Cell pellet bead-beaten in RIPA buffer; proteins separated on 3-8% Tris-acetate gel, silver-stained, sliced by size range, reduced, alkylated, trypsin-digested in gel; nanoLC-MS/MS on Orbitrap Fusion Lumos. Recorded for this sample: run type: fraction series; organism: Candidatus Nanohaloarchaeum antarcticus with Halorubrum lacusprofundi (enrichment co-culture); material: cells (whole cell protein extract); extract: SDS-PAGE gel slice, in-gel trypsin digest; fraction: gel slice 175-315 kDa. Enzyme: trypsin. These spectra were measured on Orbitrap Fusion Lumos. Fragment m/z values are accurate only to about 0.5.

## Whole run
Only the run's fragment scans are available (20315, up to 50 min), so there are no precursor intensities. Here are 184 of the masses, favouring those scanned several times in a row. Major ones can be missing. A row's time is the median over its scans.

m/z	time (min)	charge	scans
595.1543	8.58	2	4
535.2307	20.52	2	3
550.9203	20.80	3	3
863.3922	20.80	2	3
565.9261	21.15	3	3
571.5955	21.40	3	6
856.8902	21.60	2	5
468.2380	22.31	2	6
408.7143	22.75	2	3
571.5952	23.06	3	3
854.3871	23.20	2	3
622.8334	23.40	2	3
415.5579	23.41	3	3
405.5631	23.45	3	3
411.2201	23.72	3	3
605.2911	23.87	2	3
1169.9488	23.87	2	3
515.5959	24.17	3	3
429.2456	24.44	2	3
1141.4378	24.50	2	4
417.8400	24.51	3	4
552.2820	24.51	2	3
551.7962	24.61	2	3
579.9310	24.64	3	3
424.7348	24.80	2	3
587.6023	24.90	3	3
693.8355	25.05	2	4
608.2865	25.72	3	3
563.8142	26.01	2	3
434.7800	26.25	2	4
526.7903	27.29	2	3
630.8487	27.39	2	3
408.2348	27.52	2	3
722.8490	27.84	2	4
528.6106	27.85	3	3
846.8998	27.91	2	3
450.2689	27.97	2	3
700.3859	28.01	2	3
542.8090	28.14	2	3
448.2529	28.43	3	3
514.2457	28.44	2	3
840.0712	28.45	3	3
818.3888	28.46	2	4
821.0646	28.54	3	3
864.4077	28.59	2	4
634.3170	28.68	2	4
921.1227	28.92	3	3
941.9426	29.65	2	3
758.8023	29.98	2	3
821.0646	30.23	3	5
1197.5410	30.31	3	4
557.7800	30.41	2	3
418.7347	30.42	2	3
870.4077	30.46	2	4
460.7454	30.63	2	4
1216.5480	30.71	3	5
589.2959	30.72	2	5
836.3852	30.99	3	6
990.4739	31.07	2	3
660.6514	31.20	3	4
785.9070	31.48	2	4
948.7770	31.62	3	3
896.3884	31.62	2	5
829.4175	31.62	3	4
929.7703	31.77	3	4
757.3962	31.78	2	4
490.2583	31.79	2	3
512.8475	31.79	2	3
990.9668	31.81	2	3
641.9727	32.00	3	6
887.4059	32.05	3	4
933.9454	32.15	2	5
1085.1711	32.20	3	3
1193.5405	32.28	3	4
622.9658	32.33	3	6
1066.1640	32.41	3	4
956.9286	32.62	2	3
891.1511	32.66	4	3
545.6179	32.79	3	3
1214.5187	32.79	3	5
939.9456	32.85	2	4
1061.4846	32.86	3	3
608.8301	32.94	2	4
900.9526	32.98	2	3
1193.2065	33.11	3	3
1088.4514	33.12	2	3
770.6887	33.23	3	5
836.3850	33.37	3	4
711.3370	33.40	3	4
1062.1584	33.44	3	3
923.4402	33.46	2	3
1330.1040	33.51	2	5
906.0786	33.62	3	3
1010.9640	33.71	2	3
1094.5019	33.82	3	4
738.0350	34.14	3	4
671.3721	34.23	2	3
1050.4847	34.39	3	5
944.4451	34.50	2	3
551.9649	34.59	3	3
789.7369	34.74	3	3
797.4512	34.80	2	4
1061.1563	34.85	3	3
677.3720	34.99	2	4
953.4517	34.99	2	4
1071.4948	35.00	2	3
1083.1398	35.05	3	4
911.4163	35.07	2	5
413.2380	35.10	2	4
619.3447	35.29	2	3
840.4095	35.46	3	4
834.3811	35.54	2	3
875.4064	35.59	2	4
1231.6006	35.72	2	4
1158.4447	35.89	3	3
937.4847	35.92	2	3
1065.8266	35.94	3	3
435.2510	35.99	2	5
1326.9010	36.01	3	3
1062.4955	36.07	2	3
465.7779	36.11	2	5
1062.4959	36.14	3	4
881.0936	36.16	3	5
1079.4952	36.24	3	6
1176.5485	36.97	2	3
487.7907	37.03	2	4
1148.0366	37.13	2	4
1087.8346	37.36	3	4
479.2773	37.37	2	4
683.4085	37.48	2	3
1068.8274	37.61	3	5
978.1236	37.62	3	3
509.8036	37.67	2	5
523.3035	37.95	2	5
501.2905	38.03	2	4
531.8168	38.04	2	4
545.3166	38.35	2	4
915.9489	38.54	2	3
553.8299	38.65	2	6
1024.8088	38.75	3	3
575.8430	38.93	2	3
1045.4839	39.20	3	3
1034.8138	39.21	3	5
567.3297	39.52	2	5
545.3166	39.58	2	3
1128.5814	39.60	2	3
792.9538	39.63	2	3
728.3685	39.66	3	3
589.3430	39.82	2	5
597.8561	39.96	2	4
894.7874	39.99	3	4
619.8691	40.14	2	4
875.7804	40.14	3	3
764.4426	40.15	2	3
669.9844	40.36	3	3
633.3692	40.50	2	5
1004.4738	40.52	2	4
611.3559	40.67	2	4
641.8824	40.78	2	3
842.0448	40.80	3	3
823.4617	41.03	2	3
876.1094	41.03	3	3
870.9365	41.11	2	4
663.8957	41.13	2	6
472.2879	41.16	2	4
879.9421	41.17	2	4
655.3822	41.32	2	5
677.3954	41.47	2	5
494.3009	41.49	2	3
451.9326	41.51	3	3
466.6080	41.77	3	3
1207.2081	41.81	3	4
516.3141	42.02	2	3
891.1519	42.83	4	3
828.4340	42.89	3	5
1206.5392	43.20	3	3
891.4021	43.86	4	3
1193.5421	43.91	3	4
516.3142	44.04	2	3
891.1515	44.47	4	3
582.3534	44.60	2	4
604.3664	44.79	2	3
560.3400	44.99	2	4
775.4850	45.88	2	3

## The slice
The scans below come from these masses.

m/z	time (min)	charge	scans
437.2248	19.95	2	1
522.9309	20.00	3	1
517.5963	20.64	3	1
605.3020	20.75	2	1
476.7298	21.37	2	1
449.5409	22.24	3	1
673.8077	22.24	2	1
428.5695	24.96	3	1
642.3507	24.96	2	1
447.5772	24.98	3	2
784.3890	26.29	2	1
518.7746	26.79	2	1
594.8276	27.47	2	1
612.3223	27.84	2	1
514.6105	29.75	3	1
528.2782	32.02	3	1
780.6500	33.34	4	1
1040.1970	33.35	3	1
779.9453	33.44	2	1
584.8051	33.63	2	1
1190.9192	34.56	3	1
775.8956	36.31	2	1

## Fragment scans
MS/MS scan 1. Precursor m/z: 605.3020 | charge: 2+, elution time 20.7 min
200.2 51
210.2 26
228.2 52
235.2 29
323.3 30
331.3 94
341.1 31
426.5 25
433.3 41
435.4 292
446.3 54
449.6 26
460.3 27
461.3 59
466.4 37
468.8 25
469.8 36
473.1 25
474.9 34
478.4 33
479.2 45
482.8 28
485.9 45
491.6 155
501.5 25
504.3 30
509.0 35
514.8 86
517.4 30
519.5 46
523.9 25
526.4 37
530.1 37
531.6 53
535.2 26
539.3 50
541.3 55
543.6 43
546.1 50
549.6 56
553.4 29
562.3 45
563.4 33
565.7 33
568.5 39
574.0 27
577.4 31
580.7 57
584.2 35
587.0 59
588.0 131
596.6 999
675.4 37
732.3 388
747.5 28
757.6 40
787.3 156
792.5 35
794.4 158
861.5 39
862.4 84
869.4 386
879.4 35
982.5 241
Proposed peptides:
* QVIHGNDDVGR (99%)
Fragment annotation: {"200.2": "a2", "210.2": "b2-H2O", "228.2": "b2", "323.3": "b3-H2O", "331.3": "y3", "435.4": "y8²⁺", "446.3": "y4", "460.3": "b4-H2O", "461.3": "b4-NH3", "478.4": "b4", "491.6": "y9²⁺", "517.4": "b5-H2O", "596.6": "parent-H2O²⁺", "675.4": "y6", "732.3": "y7", "747.5": "b7-NH3", "861.5": "b8-H2O", "862.4": "b8-NH3", "869.4": "y8", "879.4": "b8", "982.5": "y9"}

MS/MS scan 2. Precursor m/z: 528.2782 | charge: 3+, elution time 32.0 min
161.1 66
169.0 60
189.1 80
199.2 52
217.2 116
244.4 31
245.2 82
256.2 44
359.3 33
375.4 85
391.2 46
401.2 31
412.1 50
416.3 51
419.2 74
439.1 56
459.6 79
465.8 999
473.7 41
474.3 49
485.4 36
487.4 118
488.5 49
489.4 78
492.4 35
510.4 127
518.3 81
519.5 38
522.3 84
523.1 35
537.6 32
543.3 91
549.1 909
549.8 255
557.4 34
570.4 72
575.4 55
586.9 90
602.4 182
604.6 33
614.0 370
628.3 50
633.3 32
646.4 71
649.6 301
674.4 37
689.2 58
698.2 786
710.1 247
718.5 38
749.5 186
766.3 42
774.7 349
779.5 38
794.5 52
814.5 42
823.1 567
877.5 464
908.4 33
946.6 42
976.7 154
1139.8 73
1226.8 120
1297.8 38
Proposed peptides:
* STPASYVGAFDAIRK (99%)
Fragment annotation: {"161.1": "a2", "189.1": "b2", "244.4": "y4²⁺", "375.4": "y6²⁺", "416.3": "y3", "465.8": "y13³⁺", "487.4": "y4", "488.5": "y4+i", "522.3": "parent-H2O³⁺", "549.1": "b11²⁺", "570.4": "y10²⁺", "575.4": "b12-H2O²⁺", "602.4": "y5", "614.0": "y11²⁺", "649.6": "y12²⁺", "698.2": "y13²⁺", "710.1": "b14-H2O²⁺", "749.5": "y6", "877.5": "y8", "976.7": "y9", "1139.8": "y10", "1226.8": "y11", "1297.8": "y12"}

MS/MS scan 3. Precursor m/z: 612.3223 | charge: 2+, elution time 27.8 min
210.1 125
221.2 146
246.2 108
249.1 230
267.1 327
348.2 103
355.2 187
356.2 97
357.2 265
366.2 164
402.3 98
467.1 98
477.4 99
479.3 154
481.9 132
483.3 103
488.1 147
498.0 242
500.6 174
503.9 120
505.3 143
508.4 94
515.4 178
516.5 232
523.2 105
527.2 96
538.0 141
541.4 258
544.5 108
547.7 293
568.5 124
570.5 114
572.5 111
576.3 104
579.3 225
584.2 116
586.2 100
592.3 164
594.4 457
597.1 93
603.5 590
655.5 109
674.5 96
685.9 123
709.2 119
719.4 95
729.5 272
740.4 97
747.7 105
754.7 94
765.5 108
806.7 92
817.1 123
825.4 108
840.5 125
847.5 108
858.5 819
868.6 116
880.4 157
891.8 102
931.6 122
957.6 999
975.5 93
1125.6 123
Proposed peptides:
* EHVEDVILNR (99%)
Fragment annotation: {"249.1": "b2-H2O", "267.1": "b2", "348.2": "b3-H2O", "366.2": "b3", "402.3": "y3", "479.3": "y8²⁺", "515.4": "y4", "592.3": "b5-H2O", "603.5": "parent-H2O²⁺", "729.5": "y6", "840.5": "y7-H2O", "858.5": "y7", "957.6": "y8"}

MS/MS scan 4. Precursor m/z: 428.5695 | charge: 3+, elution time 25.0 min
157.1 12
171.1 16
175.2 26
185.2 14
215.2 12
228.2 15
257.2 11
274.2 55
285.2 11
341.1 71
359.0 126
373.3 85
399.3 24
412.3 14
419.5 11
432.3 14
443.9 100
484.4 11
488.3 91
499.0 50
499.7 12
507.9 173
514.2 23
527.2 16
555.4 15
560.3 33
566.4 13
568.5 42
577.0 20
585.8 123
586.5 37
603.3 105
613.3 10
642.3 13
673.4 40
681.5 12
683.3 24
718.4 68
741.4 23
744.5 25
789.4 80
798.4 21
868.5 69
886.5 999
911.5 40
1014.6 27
Proposed peptides:
* LGVKPADDDVVR (99%)
Fragment annotation: {"171.1": "b2", "175.2": "y1", "274.2": "y2", "373.3": "y3", "443.9": "y8²⁺", "488.3": "y4", "507.9": "y9²⁺", "566.4": "b6", "577.0": "y11-H2O²⁺", "585.8": "y11²⁺", "603.3": "y5", "718.4": "y6", "789.4": "y7", "868.5": "y8-H2O", "886.5": "y8", "911.5": "b9", "1014.6": "y9"}

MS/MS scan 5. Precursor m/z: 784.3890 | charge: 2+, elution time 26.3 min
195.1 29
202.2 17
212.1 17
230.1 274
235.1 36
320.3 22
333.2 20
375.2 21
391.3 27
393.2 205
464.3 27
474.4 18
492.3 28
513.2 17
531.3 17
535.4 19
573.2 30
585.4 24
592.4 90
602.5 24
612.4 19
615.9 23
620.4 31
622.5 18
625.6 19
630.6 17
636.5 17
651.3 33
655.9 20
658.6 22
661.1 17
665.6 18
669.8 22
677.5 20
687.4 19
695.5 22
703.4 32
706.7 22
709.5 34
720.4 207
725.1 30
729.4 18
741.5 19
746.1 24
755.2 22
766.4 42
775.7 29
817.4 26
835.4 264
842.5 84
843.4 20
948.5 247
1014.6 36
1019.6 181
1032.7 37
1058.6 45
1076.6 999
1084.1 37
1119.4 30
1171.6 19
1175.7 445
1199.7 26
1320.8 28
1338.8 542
Proposed peptides:
* TQYVGAIDQGTTGTR (99%)
Fragment annotation: {"230.1": "b2", "333.2": "y3", "375.2": "b3-H2O", "393.2": "b3", "464.3": "a4", "492.3": "b4", "531.3": "b5-H2O", "535.4": "y5", "592.4": "y6", "602.5": "b6-H2O", "620.4": "b6", "703.4": "y7-NH3", "720.4": "y7", "775.7": "parent-H2O²⁺", "817.4": "y8-H2O", "835.4": "y8", "948.5": "y9", "1019.6": "y10", "1058.6": "y11-H2O", "1076.6": "y11", "1175.7": "y12", "1320.8": "y13-H2O", "1338.8": "y13"}

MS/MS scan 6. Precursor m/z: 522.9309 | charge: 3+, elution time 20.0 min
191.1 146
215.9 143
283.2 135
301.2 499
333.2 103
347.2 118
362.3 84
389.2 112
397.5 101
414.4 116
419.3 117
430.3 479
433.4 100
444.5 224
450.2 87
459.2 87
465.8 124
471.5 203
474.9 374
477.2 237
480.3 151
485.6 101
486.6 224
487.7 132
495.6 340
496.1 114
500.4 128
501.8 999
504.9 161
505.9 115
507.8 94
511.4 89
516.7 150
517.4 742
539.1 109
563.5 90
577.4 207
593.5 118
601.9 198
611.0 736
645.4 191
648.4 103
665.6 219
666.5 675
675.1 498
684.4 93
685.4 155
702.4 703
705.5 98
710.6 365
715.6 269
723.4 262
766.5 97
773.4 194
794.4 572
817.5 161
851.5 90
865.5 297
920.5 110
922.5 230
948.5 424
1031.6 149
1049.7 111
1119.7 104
Proposed peptides:
* M[Oxidation]AQGSKPGEGGHLPGK (90%)
Fragment annotation: {"191.1": "a2", "283.2": "y3-H2O", "301.2": "y3", "333.2": "y7²⁺", "347.2": "b3", "414.4": "y4", "474.9": "y10²⁺", "480.3": "b10²⁺", "539.1": "y11²⁺", "577.4": "b12²⁺", "611.0": "y13²⁺", "648.4": "y7-NH3", "675.1": "y14²⁺", "710.6": "y15²⁺", "773.4": "b8", "794.4": "y8", "851.5": "y9", "948.5": "y10"}

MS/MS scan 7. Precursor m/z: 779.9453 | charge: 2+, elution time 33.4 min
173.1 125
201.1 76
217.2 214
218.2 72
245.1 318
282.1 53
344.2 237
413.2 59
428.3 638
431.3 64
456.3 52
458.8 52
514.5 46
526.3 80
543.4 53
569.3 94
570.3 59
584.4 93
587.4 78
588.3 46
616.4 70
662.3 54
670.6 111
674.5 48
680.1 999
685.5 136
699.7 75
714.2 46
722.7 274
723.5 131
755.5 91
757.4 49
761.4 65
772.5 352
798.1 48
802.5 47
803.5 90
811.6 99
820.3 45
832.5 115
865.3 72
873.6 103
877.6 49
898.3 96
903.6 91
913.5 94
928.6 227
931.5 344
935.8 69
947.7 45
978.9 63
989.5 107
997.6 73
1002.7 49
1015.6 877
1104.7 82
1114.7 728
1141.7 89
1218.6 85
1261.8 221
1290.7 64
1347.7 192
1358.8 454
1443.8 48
Proposed peptides: no reliable match

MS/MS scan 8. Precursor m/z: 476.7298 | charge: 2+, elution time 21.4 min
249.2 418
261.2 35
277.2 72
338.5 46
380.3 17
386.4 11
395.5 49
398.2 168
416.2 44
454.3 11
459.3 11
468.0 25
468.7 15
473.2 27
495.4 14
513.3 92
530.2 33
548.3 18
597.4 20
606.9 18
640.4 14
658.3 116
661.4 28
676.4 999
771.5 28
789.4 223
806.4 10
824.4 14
Proposed peptides:
* YIYDHGGK (99%)
Fragment annotation: {"249.2": "a2", "261.2": "y3", "277.2": "b2", "398.2": "y4", "513.3": "y5", "658.3": "y6-H2O", "676.4": "y6", "771.5": "y7-H2O", "789.4": "y7"}

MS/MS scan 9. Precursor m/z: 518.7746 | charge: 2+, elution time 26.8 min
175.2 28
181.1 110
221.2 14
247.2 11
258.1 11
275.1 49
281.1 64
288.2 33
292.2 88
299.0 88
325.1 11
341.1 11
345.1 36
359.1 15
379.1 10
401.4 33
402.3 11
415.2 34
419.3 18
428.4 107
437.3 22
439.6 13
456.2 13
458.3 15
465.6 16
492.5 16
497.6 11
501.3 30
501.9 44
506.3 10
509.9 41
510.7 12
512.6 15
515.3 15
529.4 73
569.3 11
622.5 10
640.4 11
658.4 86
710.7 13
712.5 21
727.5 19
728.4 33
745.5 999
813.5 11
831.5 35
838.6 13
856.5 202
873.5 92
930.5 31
Proposed peptides:
* YQSEQLLR (99%)
Fragment annotation: {"175.2": "y1", "275.1": "b2-NH3", "288.2": "y2", "292.2": "b2", "401.4": "y3", "402.3": "y3+i", "428.4": "y7-H2O²⁺", "437.3": "y7²⁺", "509.9": "parent-H2O²⁺", "529.4": "y4", "658.4": "y5", "728.4": "y6-NH3", "745.5": "y6", "856.5": "y7-NH3", "873.5": "y7"}

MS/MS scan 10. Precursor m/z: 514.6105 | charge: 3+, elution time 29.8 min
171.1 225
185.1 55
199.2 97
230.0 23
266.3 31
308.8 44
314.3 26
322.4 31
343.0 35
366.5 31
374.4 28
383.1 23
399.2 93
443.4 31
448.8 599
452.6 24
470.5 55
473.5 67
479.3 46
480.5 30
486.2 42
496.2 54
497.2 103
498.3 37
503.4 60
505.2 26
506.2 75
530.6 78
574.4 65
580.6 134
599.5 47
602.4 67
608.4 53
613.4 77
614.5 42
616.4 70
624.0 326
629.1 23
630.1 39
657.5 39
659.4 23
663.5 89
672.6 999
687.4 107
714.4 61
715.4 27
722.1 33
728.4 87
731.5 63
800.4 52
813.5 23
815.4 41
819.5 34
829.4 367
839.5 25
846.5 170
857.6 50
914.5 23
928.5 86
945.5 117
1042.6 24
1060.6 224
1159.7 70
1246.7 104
Proposed peptides:
* VVPSVDVDDIERAK (99%)
Fragment annotation: {"171.1": "a2", "199.2": "b2", "308.8": "y5²⁺", "374.4": "y3", "448.8": "y12³⁺", "473.5": "y8²⁺", "503.4": "y4", "580.6": "y10²⁺", "616.4": "y5", "624.0": "y11²⁺", "672.6": "y12²⁺", "714.4": "y6-NH3", "715.4": "y6-NH3+i", "722.1": "y13²⁺", "731.5": "y6", "846.5": "y7", "928.5": "y8-NH3", "945.5": "y8", "1060.6": "y9", "1159.7": "y10", "1246.7": "y11"}

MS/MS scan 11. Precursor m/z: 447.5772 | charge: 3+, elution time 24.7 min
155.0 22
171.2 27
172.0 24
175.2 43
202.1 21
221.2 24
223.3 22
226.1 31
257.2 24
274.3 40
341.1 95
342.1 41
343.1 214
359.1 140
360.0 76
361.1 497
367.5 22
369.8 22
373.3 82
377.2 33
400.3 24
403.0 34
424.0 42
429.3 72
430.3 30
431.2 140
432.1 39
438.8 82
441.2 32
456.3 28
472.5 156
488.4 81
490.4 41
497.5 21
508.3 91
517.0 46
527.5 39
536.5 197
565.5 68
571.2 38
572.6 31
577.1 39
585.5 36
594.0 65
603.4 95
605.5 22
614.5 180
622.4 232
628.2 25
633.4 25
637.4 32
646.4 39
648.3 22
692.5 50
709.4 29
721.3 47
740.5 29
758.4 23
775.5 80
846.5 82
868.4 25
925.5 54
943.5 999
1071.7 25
Against scan 4, the neutral mass is about 57.02 Da heavier. Shared peaks include scan 4's b2, y1, y2, y3, y4 and y5. Shifted by that mass, divided by the ion's charge: scan 4's y6 to 775.5, y7 to 846.5, y8 to 943.5, y8²⁺ to 472.5, y9 to 1071.7.
Proposed peptides:
* LGVKPAD[Carbamidomethyl]DDVVR (70%)
Fragment annotation: {"171.2": "b2", "175.2": "y1", "274.3": "y2", "361.1": "b7-H2O²⁺", "369.8": "b7²⁺", "373.3": "y3", "424.0": "y7²⁺", "472.5": "y8²⁺", "488.4": "y4", "536.5": "y9²⁺", "603.4": "y5", "614.5": "y11²⁺", "758.4": "y6-NH3", "775.5": "y6", "846.5": "y7", "925.5": "y8-H2O", "943.5": "y8", "1071.7": "y9"}

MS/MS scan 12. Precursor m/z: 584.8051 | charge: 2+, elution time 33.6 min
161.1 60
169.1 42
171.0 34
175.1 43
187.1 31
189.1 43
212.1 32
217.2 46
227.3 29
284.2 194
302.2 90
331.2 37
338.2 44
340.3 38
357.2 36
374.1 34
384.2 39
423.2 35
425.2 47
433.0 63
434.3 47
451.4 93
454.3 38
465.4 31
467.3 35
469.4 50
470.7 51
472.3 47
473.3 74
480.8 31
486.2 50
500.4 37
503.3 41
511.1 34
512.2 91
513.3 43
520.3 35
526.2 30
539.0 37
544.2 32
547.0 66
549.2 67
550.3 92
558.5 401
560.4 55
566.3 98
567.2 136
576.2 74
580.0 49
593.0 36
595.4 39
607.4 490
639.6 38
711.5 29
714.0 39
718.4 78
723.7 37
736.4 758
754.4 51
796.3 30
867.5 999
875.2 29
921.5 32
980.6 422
Proposed peptides:
* STLMEGVLYR (99%)
Fragment annotation: {"161.1": "a2", "175.1": "y1", "189.1": "b2", "284.2": "b3-H2O", "302.2": "b3", "338.2": "y2", "451.4": "y3", "544.2": "b5-H2O", "550.3": "y4", "607.4": "y5", "736.4": "y6", "867.5": "y7", "980.6": "y8"}

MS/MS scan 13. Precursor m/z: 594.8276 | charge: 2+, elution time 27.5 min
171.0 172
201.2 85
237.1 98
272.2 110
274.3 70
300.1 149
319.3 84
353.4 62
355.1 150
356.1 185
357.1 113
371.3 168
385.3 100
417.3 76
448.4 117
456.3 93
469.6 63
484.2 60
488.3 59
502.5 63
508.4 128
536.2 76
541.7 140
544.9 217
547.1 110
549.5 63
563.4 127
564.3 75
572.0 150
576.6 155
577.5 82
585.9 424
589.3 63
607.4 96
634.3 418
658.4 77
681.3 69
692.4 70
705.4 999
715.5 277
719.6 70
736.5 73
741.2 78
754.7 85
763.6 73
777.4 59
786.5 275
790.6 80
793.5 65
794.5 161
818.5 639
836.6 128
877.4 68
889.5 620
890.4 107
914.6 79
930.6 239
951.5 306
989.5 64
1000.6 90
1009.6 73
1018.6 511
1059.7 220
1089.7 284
Proposed peptides:
* VAEALASVETAK (99%)
Fragment annotation: {"201.2": "y2-NH3", "272.2": "a3", "300.1": "b3", "319.3": "y3", "371.3": "b4", "456.3": "a5", "484.2": "b5", "585.9": "parent-H2O²⁺", "634.3": "y6", "705.4": "y7", "818.5": "y8", "889.5": "y9", "890.4": "y9+i", "1018.6": "y10", "1089.7": "y11"}

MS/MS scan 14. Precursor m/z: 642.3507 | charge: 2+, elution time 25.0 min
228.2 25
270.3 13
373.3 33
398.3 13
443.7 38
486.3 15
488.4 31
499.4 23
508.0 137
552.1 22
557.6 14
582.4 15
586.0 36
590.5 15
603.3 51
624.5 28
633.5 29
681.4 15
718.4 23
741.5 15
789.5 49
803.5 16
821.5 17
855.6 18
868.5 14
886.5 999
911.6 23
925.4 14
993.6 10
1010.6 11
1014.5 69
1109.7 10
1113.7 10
Same neutral mass as scan 4, at another charge and at about the same time. Recurring here: scan 4's y5, y6, y7, y8, y8²⁺, y9, y9²⁺ and y11²⁺.
Proposed peptides:
* LGVKPADDDVVR (99%)
Fragment annotation: {"270.3": "b3", "373.3": "y3", "398.3": "b4", "443.7": "y8²⁺", "488.4": "y4", "508.0": "y9²⁺", "586.0": "y11²⁺", "603.3": "y5", "633.5": "parent-H2O²⁺", "718.4": "y6", "789.5": "y7", "868.5": "y8-H2O", "886.5": "y8", "911.6": "b9", "1014.5": "y9"}

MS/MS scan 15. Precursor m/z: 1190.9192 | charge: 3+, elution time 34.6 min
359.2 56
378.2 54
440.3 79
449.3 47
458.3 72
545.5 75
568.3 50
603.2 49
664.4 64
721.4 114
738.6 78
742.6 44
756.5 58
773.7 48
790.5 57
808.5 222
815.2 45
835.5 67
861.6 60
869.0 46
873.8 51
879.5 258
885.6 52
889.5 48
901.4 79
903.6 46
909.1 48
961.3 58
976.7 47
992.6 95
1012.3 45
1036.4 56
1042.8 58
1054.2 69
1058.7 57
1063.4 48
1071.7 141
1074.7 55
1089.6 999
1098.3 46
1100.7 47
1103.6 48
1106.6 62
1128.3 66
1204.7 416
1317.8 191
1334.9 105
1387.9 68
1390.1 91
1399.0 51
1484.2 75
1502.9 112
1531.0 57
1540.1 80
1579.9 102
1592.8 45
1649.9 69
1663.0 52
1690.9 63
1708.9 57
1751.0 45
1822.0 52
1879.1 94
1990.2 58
Proposed peptides:
* TSTSVQGLEGSDTLKGTSATFNALDPIASGNTASGSK (99%)
Fragment annotation: {"359.2": "b4-H2O", "378.2": "y4", "440.3": "y10²⁺", "449.3": "y5", "458.3": "b5-H2O", "545.5": "y12²⁺", "664.4": "y7", "721.4": "y8", "756.5": "b8-H2O", "790.5": "y9-H2O", "808.5": "y9", "879.5": "y10", "885.6": "b9-H2O", "903.6": "b9", "992.6": "y11", "1071.7": "y12-H2O", "1089.6": "y12", "1098.3": "y23²⁺", "1204.7": "y13", "1317.8": "y14", "1334.9": "y28²⁺", "1502.9": "y16", "1649.9": "y17", "1663.0": "b17", "1751.0": "y18", "1822.0": "y19"}

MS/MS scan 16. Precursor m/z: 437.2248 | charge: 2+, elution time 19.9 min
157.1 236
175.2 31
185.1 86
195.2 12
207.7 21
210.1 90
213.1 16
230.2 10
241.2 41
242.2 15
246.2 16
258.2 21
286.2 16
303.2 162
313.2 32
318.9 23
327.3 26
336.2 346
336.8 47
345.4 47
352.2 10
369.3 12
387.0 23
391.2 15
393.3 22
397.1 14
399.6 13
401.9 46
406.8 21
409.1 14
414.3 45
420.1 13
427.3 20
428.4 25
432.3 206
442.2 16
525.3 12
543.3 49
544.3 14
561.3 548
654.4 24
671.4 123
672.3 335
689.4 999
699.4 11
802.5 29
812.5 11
Proposed peptides:
* ALQEEGAR (99%)
Fragment annotation: {"157.1": "y1-H2O or a2", "175.2": "y1", "185.1": "b2", "207.7": "y4-H2O²⁺", "246.2": "y2", "303.2": "y3", "313.2": "b3", "336.2": "y6-H2O²⁺", "345.4": "y6²⁺", "401.9": "y7²⁺", "428.4": "parent-H2O²⁺", "432.3": "y4", "442.2": "b4", "561.3": "y5", "671.4": "y6-H2O or a7", "672.3": "y6-NH3", "689.4": "y6", "699.4": "b7", "802.5": "y7"}

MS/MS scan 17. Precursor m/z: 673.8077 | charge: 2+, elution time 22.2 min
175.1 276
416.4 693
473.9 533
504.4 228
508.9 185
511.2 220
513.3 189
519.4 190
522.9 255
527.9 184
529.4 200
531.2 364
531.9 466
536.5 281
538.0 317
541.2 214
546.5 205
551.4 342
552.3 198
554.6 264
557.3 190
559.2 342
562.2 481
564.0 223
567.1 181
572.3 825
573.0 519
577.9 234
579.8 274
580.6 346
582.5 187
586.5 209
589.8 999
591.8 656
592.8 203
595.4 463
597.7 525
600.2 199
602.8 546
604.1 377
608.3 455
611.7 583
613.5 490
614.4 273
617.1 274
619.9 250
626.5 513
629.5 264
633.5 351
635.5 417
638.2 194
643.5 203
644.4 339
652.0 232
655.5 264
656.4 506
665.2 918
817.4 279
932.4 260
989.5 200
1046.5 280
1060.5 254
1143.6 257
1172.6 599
Proposed peptides:
* GLDDDAREYHR (95%)
Fragment annotation: {"175.1": "y1", "416.4": "y6²⁺", "473.9": "y7²⁺", "531.2": "y8²⁺", "604.1": "y4", "665.2": "parent-H2O²⁺", "1172.6": "b10"}

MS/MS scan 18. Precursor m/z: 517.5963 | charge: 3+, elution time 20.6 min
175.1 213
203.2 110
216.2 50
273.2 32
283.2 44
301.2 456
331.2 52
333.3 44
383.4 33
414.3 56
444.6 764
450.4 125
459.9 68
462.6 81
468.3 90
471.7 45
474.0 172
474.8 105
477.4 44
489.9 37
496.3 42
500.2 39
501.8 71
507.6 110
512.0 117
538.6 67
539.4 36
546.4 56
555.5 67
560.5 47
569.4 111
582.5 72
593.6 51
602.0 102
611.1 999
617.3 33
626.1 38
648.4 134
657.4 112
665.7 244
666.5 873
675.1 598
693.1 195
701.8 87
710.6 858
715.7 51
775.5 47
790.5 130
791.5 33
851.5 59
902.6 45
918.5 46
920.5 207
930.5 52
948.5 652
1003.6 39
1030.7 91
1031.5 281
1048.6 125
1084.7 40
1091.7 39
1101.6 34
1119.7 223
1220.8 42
Relative to scan 6, the neutral mass is about 16.00 Da lighter. The peaks in common include scan 6's y3, y4, y7²⁺, y9, y10, y13²⁺, y14²⁺ and y15²⁺. Shifted by that mass, divided by the ion's charge: scan 6's b3 to 331.2, b12²⁺ to 569.4.
Proposed peptides:
* MAQGSKPGEGGHLPGK (99%)
Fragment annotation: {"175.1": "a2", "203.2": "b2", "283.2": "y3-H2O", "301.2": "y3", "331.2": "b3", "333.3": "y7²⁺", "414.3": "y4", "474.0": "y15³⁺", "512.0": "parent-H2O³⁺", "569.4": "b12²⁺", "582.5": "y12²⁺", "602.0": "y13-H2O²⁺", "611.1": "y13²⁺", "626.1": "b13²⁺", "648.4": "y7-NH3", "675.1": "y14²⁺", "710.6": "y15²⁺", "851.5": "y9", "930.5": "y10-H2O", "948.5": "y10", "1220.8": "y13"}

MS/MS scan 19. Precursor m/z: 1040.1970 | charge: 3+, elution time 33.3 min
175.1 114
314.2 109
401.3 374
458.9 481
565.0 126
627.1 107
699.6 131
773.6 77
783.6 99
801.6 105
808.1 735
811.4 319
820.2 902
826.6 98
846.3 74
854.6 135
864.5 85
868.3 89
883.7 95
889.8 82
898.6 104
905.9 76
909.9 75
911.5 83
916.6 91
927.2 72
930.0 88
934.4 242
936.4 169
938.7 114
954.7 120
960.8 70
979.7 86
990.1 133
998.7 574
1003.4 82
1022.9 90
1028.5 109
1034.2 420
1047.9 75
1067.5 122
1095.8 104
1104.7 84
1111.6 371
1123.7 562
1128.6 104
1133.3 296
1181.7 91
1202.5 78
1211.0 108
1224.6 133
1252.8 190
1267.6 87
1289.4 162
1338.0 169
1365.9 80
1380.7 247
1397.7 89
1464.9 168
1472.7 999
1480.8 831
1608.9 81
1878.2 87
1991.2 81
Proposed peptides:
* LAEIVGDRGPDEIDQIGVLPDDRQNIDR (99%)
Fragment annotation: {"175.1": "y1", "314.2": "b3", "401.3": "y6²⁺", "458.9": "y7²⁺", "565.0": "y9²⁺", "627.1": "b12²⁺", "699.6": "y12²⁺", "783.6": "y6-H2O", "801.6": "y6", "808.1": "y21³⁺", "820.2": "y14²⁺", "826.6": "a8", "846.3": "y22³⁺", "854.6": "b8", "883.7": "a9", "889.8": "b17²⁺", "911.5": "b9", "916.6": "y7", "934.4": "y16²⁺", "998.7": "y17²⁺", "1034.2": "parent-H2O³⁺", "1047.9": "y18-NH3²⁺", "1095.8": "y19-H2O²⁺ or a11", "1104.7": "y19²⁺", "1111.6": "y9-NH3", "1123.7": "b11", "1128.6": "y9", "1133.3": "y20²⁺", "1202.5": "y21-H2O²⁺", "1211.0": "y21²⁺", "1224.6": "y10-NH3 or a12", "1252.8": "b12", "1365.9": "b13", "1380.7": "y12-NH3", "1397.7": "y12", "1472.7": "b27²⁺", "1480.8": "b14", "1608.9": "b15", "1878.2": "b18", "1991.2": "b19"}

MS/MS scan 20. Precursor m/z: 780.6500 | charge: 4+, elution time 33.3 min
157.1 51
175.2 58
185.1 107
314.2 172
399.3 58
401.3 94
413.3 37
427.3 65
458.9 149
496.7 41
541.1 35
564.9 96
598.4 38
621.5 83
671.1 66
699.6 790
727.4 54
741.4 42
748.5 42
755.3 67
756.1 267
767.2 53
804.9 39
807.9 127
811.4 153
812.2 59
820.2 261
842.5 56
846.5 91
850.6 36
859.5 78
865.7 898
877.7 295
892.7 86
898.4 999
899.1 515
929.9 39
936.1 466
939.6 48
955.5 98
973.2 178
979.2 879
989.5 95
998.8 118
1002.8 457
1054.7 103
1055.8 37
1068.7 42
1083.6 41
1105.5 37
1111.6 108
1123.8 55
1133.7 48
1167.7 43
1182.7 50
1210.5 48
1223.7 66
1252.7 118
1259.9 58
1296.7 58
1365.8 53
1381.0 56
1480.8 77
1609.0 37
Proposed peptides:
* LAEIVGDRGPDEIDQIGVLPDDRQNIDR at M+1 (99%)
Fragment annotation: {"175.2": "y1", "185.1": "b2", "314.2": "b3", "399.3": "a4", "401.3": "y6²⁺", "427.3": "b4", "458.9": "y7²⁺", "564.9": "y9²⁺", "621.5": "y10²⁺", "671.1": "y11²⁺", "699.6": "y12²⁺", "756.1": "y13²⁺ or y20³⁺", "804.9": "b15²⁺", "807.9": "y21³⁺", "811.4": "y14-H2O²⁺ or y14-NH3²⁺", "820.2": "y14²⁺", "846.5": "y22³⁺", "877.7": "y15²⁺", "898.4": "y24³⁺", "936.1": "y25³⁺", "939.6": "b18²⁺", "973.2": "y26-H2O³⁺ or y26-NH3³⁺", "979.2": "y26³⁺", "989.5": "y17-H2O²⁺", "998.8": "y17²⁺", "1002.8": "y27³⁺", "1111.6": "y9-NH3", "1223.7": "y10-H2O", "1252.7": "b12", "1365.8": "b13", "1480.8": "b14", "1609.0": "b15"}

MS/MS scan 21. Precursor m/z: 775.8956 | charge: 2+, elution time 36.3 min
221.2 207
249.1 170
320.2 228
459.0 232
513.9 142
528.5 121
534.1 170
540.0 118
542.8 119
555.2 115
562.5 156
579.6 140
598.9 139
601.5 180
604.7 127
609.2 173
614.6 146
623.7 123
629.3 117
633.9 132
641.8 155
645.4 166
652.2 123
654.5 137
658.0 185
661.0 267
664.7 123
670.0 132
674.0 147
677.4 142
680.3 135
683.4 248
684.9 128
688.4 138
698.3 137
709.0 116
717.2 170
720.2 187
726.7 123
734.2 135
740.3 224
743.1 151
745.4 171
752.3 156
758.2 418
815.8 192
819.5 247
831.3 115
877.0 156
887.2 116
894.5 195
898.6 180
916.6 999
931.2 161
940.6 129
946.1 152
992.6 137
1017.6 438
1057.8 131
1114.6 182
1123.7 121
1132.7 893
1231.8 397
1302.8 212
Proposed peptides:
* TFAVDTPPLFASER (99%)
Fragment annotation: {"221.2": "a2", "249.1": "b2", "320.2": "b3", "459.0": "y8²⁺", "609.2": "y5", "819.5": "y7", "916.6": "y8", "1017.6": "y9", "1114.6": "y10-H2O", "1132.7": "y10", "1231.8": "y11", "1302.8": "y12"}

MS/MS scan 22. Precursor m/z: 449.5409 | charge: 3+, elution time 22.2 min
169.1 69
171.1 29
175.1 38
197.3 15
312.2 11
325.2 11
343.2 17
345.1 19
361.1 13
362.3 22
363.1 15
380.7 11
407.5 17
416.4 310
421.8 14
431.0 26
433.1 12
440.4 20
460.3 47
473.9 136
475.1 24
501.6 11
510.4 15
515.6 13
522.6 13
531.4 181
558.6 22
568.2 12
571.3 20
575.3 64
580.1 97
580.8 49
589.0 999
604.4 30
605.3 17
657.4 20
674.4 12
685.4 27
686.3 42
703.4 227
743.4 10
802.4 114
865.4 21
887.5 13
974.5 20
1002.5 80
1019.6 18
Same neutral mass as scan 17, at another charge and at about the same time. Recurring here: that scan's y1, y4, y6²⁺, y7²⁺ and y8²⁺.
Proposed peptides:
* GLDDDAREYHR (99%)
Fragment annotation: {"171.1": "b2", "175.1": "y1", "416.4": "y6²⁺", "473.9": "y7²⁺", "531.4": "y8²⁺", "580.1": "y9-H2O²⁺ or y9-NH3²⁺", "589.0": "y9²⁺", "604.4": "y4"}

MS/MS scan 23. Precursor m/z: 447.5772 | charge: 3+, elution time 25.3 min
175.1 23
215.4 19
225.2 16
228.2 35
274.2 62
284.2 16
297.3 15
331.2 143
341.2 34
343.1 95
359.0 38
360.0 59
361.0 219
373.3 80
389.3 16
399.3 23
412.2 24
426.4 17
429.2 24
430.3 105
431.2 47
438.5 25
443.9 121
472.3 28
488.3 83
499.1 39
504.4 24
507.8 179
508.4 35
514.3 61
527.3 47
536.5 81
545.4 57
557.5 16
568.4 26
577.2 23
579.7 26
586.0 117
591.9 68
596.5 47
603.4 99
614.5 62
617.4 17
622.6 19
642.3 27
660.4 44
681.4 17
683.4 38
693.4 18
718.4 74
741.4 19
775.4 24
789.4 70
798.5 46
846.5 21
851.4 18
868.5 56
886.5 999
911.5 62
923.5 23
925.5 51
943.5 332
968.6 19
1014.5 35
Proposed peptides: unknown

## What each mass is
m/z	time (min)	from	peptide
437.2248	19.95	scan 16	ALQEEGAR
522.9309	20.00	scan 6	M[Oxidation]AQGSKPGEGGHLPGK
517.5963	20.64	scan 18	MAQGSKPGEGGHLPGK
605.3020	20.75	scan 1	QVIHGNDDVGR
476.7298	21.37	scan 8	YIYDHGGK
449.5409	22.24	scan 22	GLDDDAREYHR
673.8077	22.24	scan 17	GLDDDAREYHR
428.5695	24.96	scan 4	LGVKPADDDVVR
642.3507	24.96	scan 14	LGVKPADDDVVR
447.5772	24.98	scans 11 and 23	LGVKPAD[Carbamidomethyl]DDVVR (uncertain)
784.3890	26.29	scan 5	TQYVGAIDQGTTGTR
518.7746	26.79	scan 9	YQSEQLLR
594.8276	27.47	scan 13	VAEALASVETAK
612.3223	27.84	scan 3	EHVEDVILNR
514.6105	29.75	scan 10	VVPSVDVDDIERAK
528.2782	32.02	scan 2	STPASYVGAFDAIRK
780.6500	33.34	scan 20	LAEIVGDRGPDEIDQIGVLPDDRQNIDR at M+1
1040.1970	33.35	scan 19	LAEIVGDRGPDEIDQIGVLPDDRQNIDR
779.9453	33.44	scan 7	unlabelled
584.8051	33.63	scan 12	STLMEGVLYR
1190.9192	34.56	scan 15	TSTSVQGLEGSDTLKGTSATFNALDPIASGNTASGSK
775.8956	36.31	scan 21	TFAVDTPPLFASER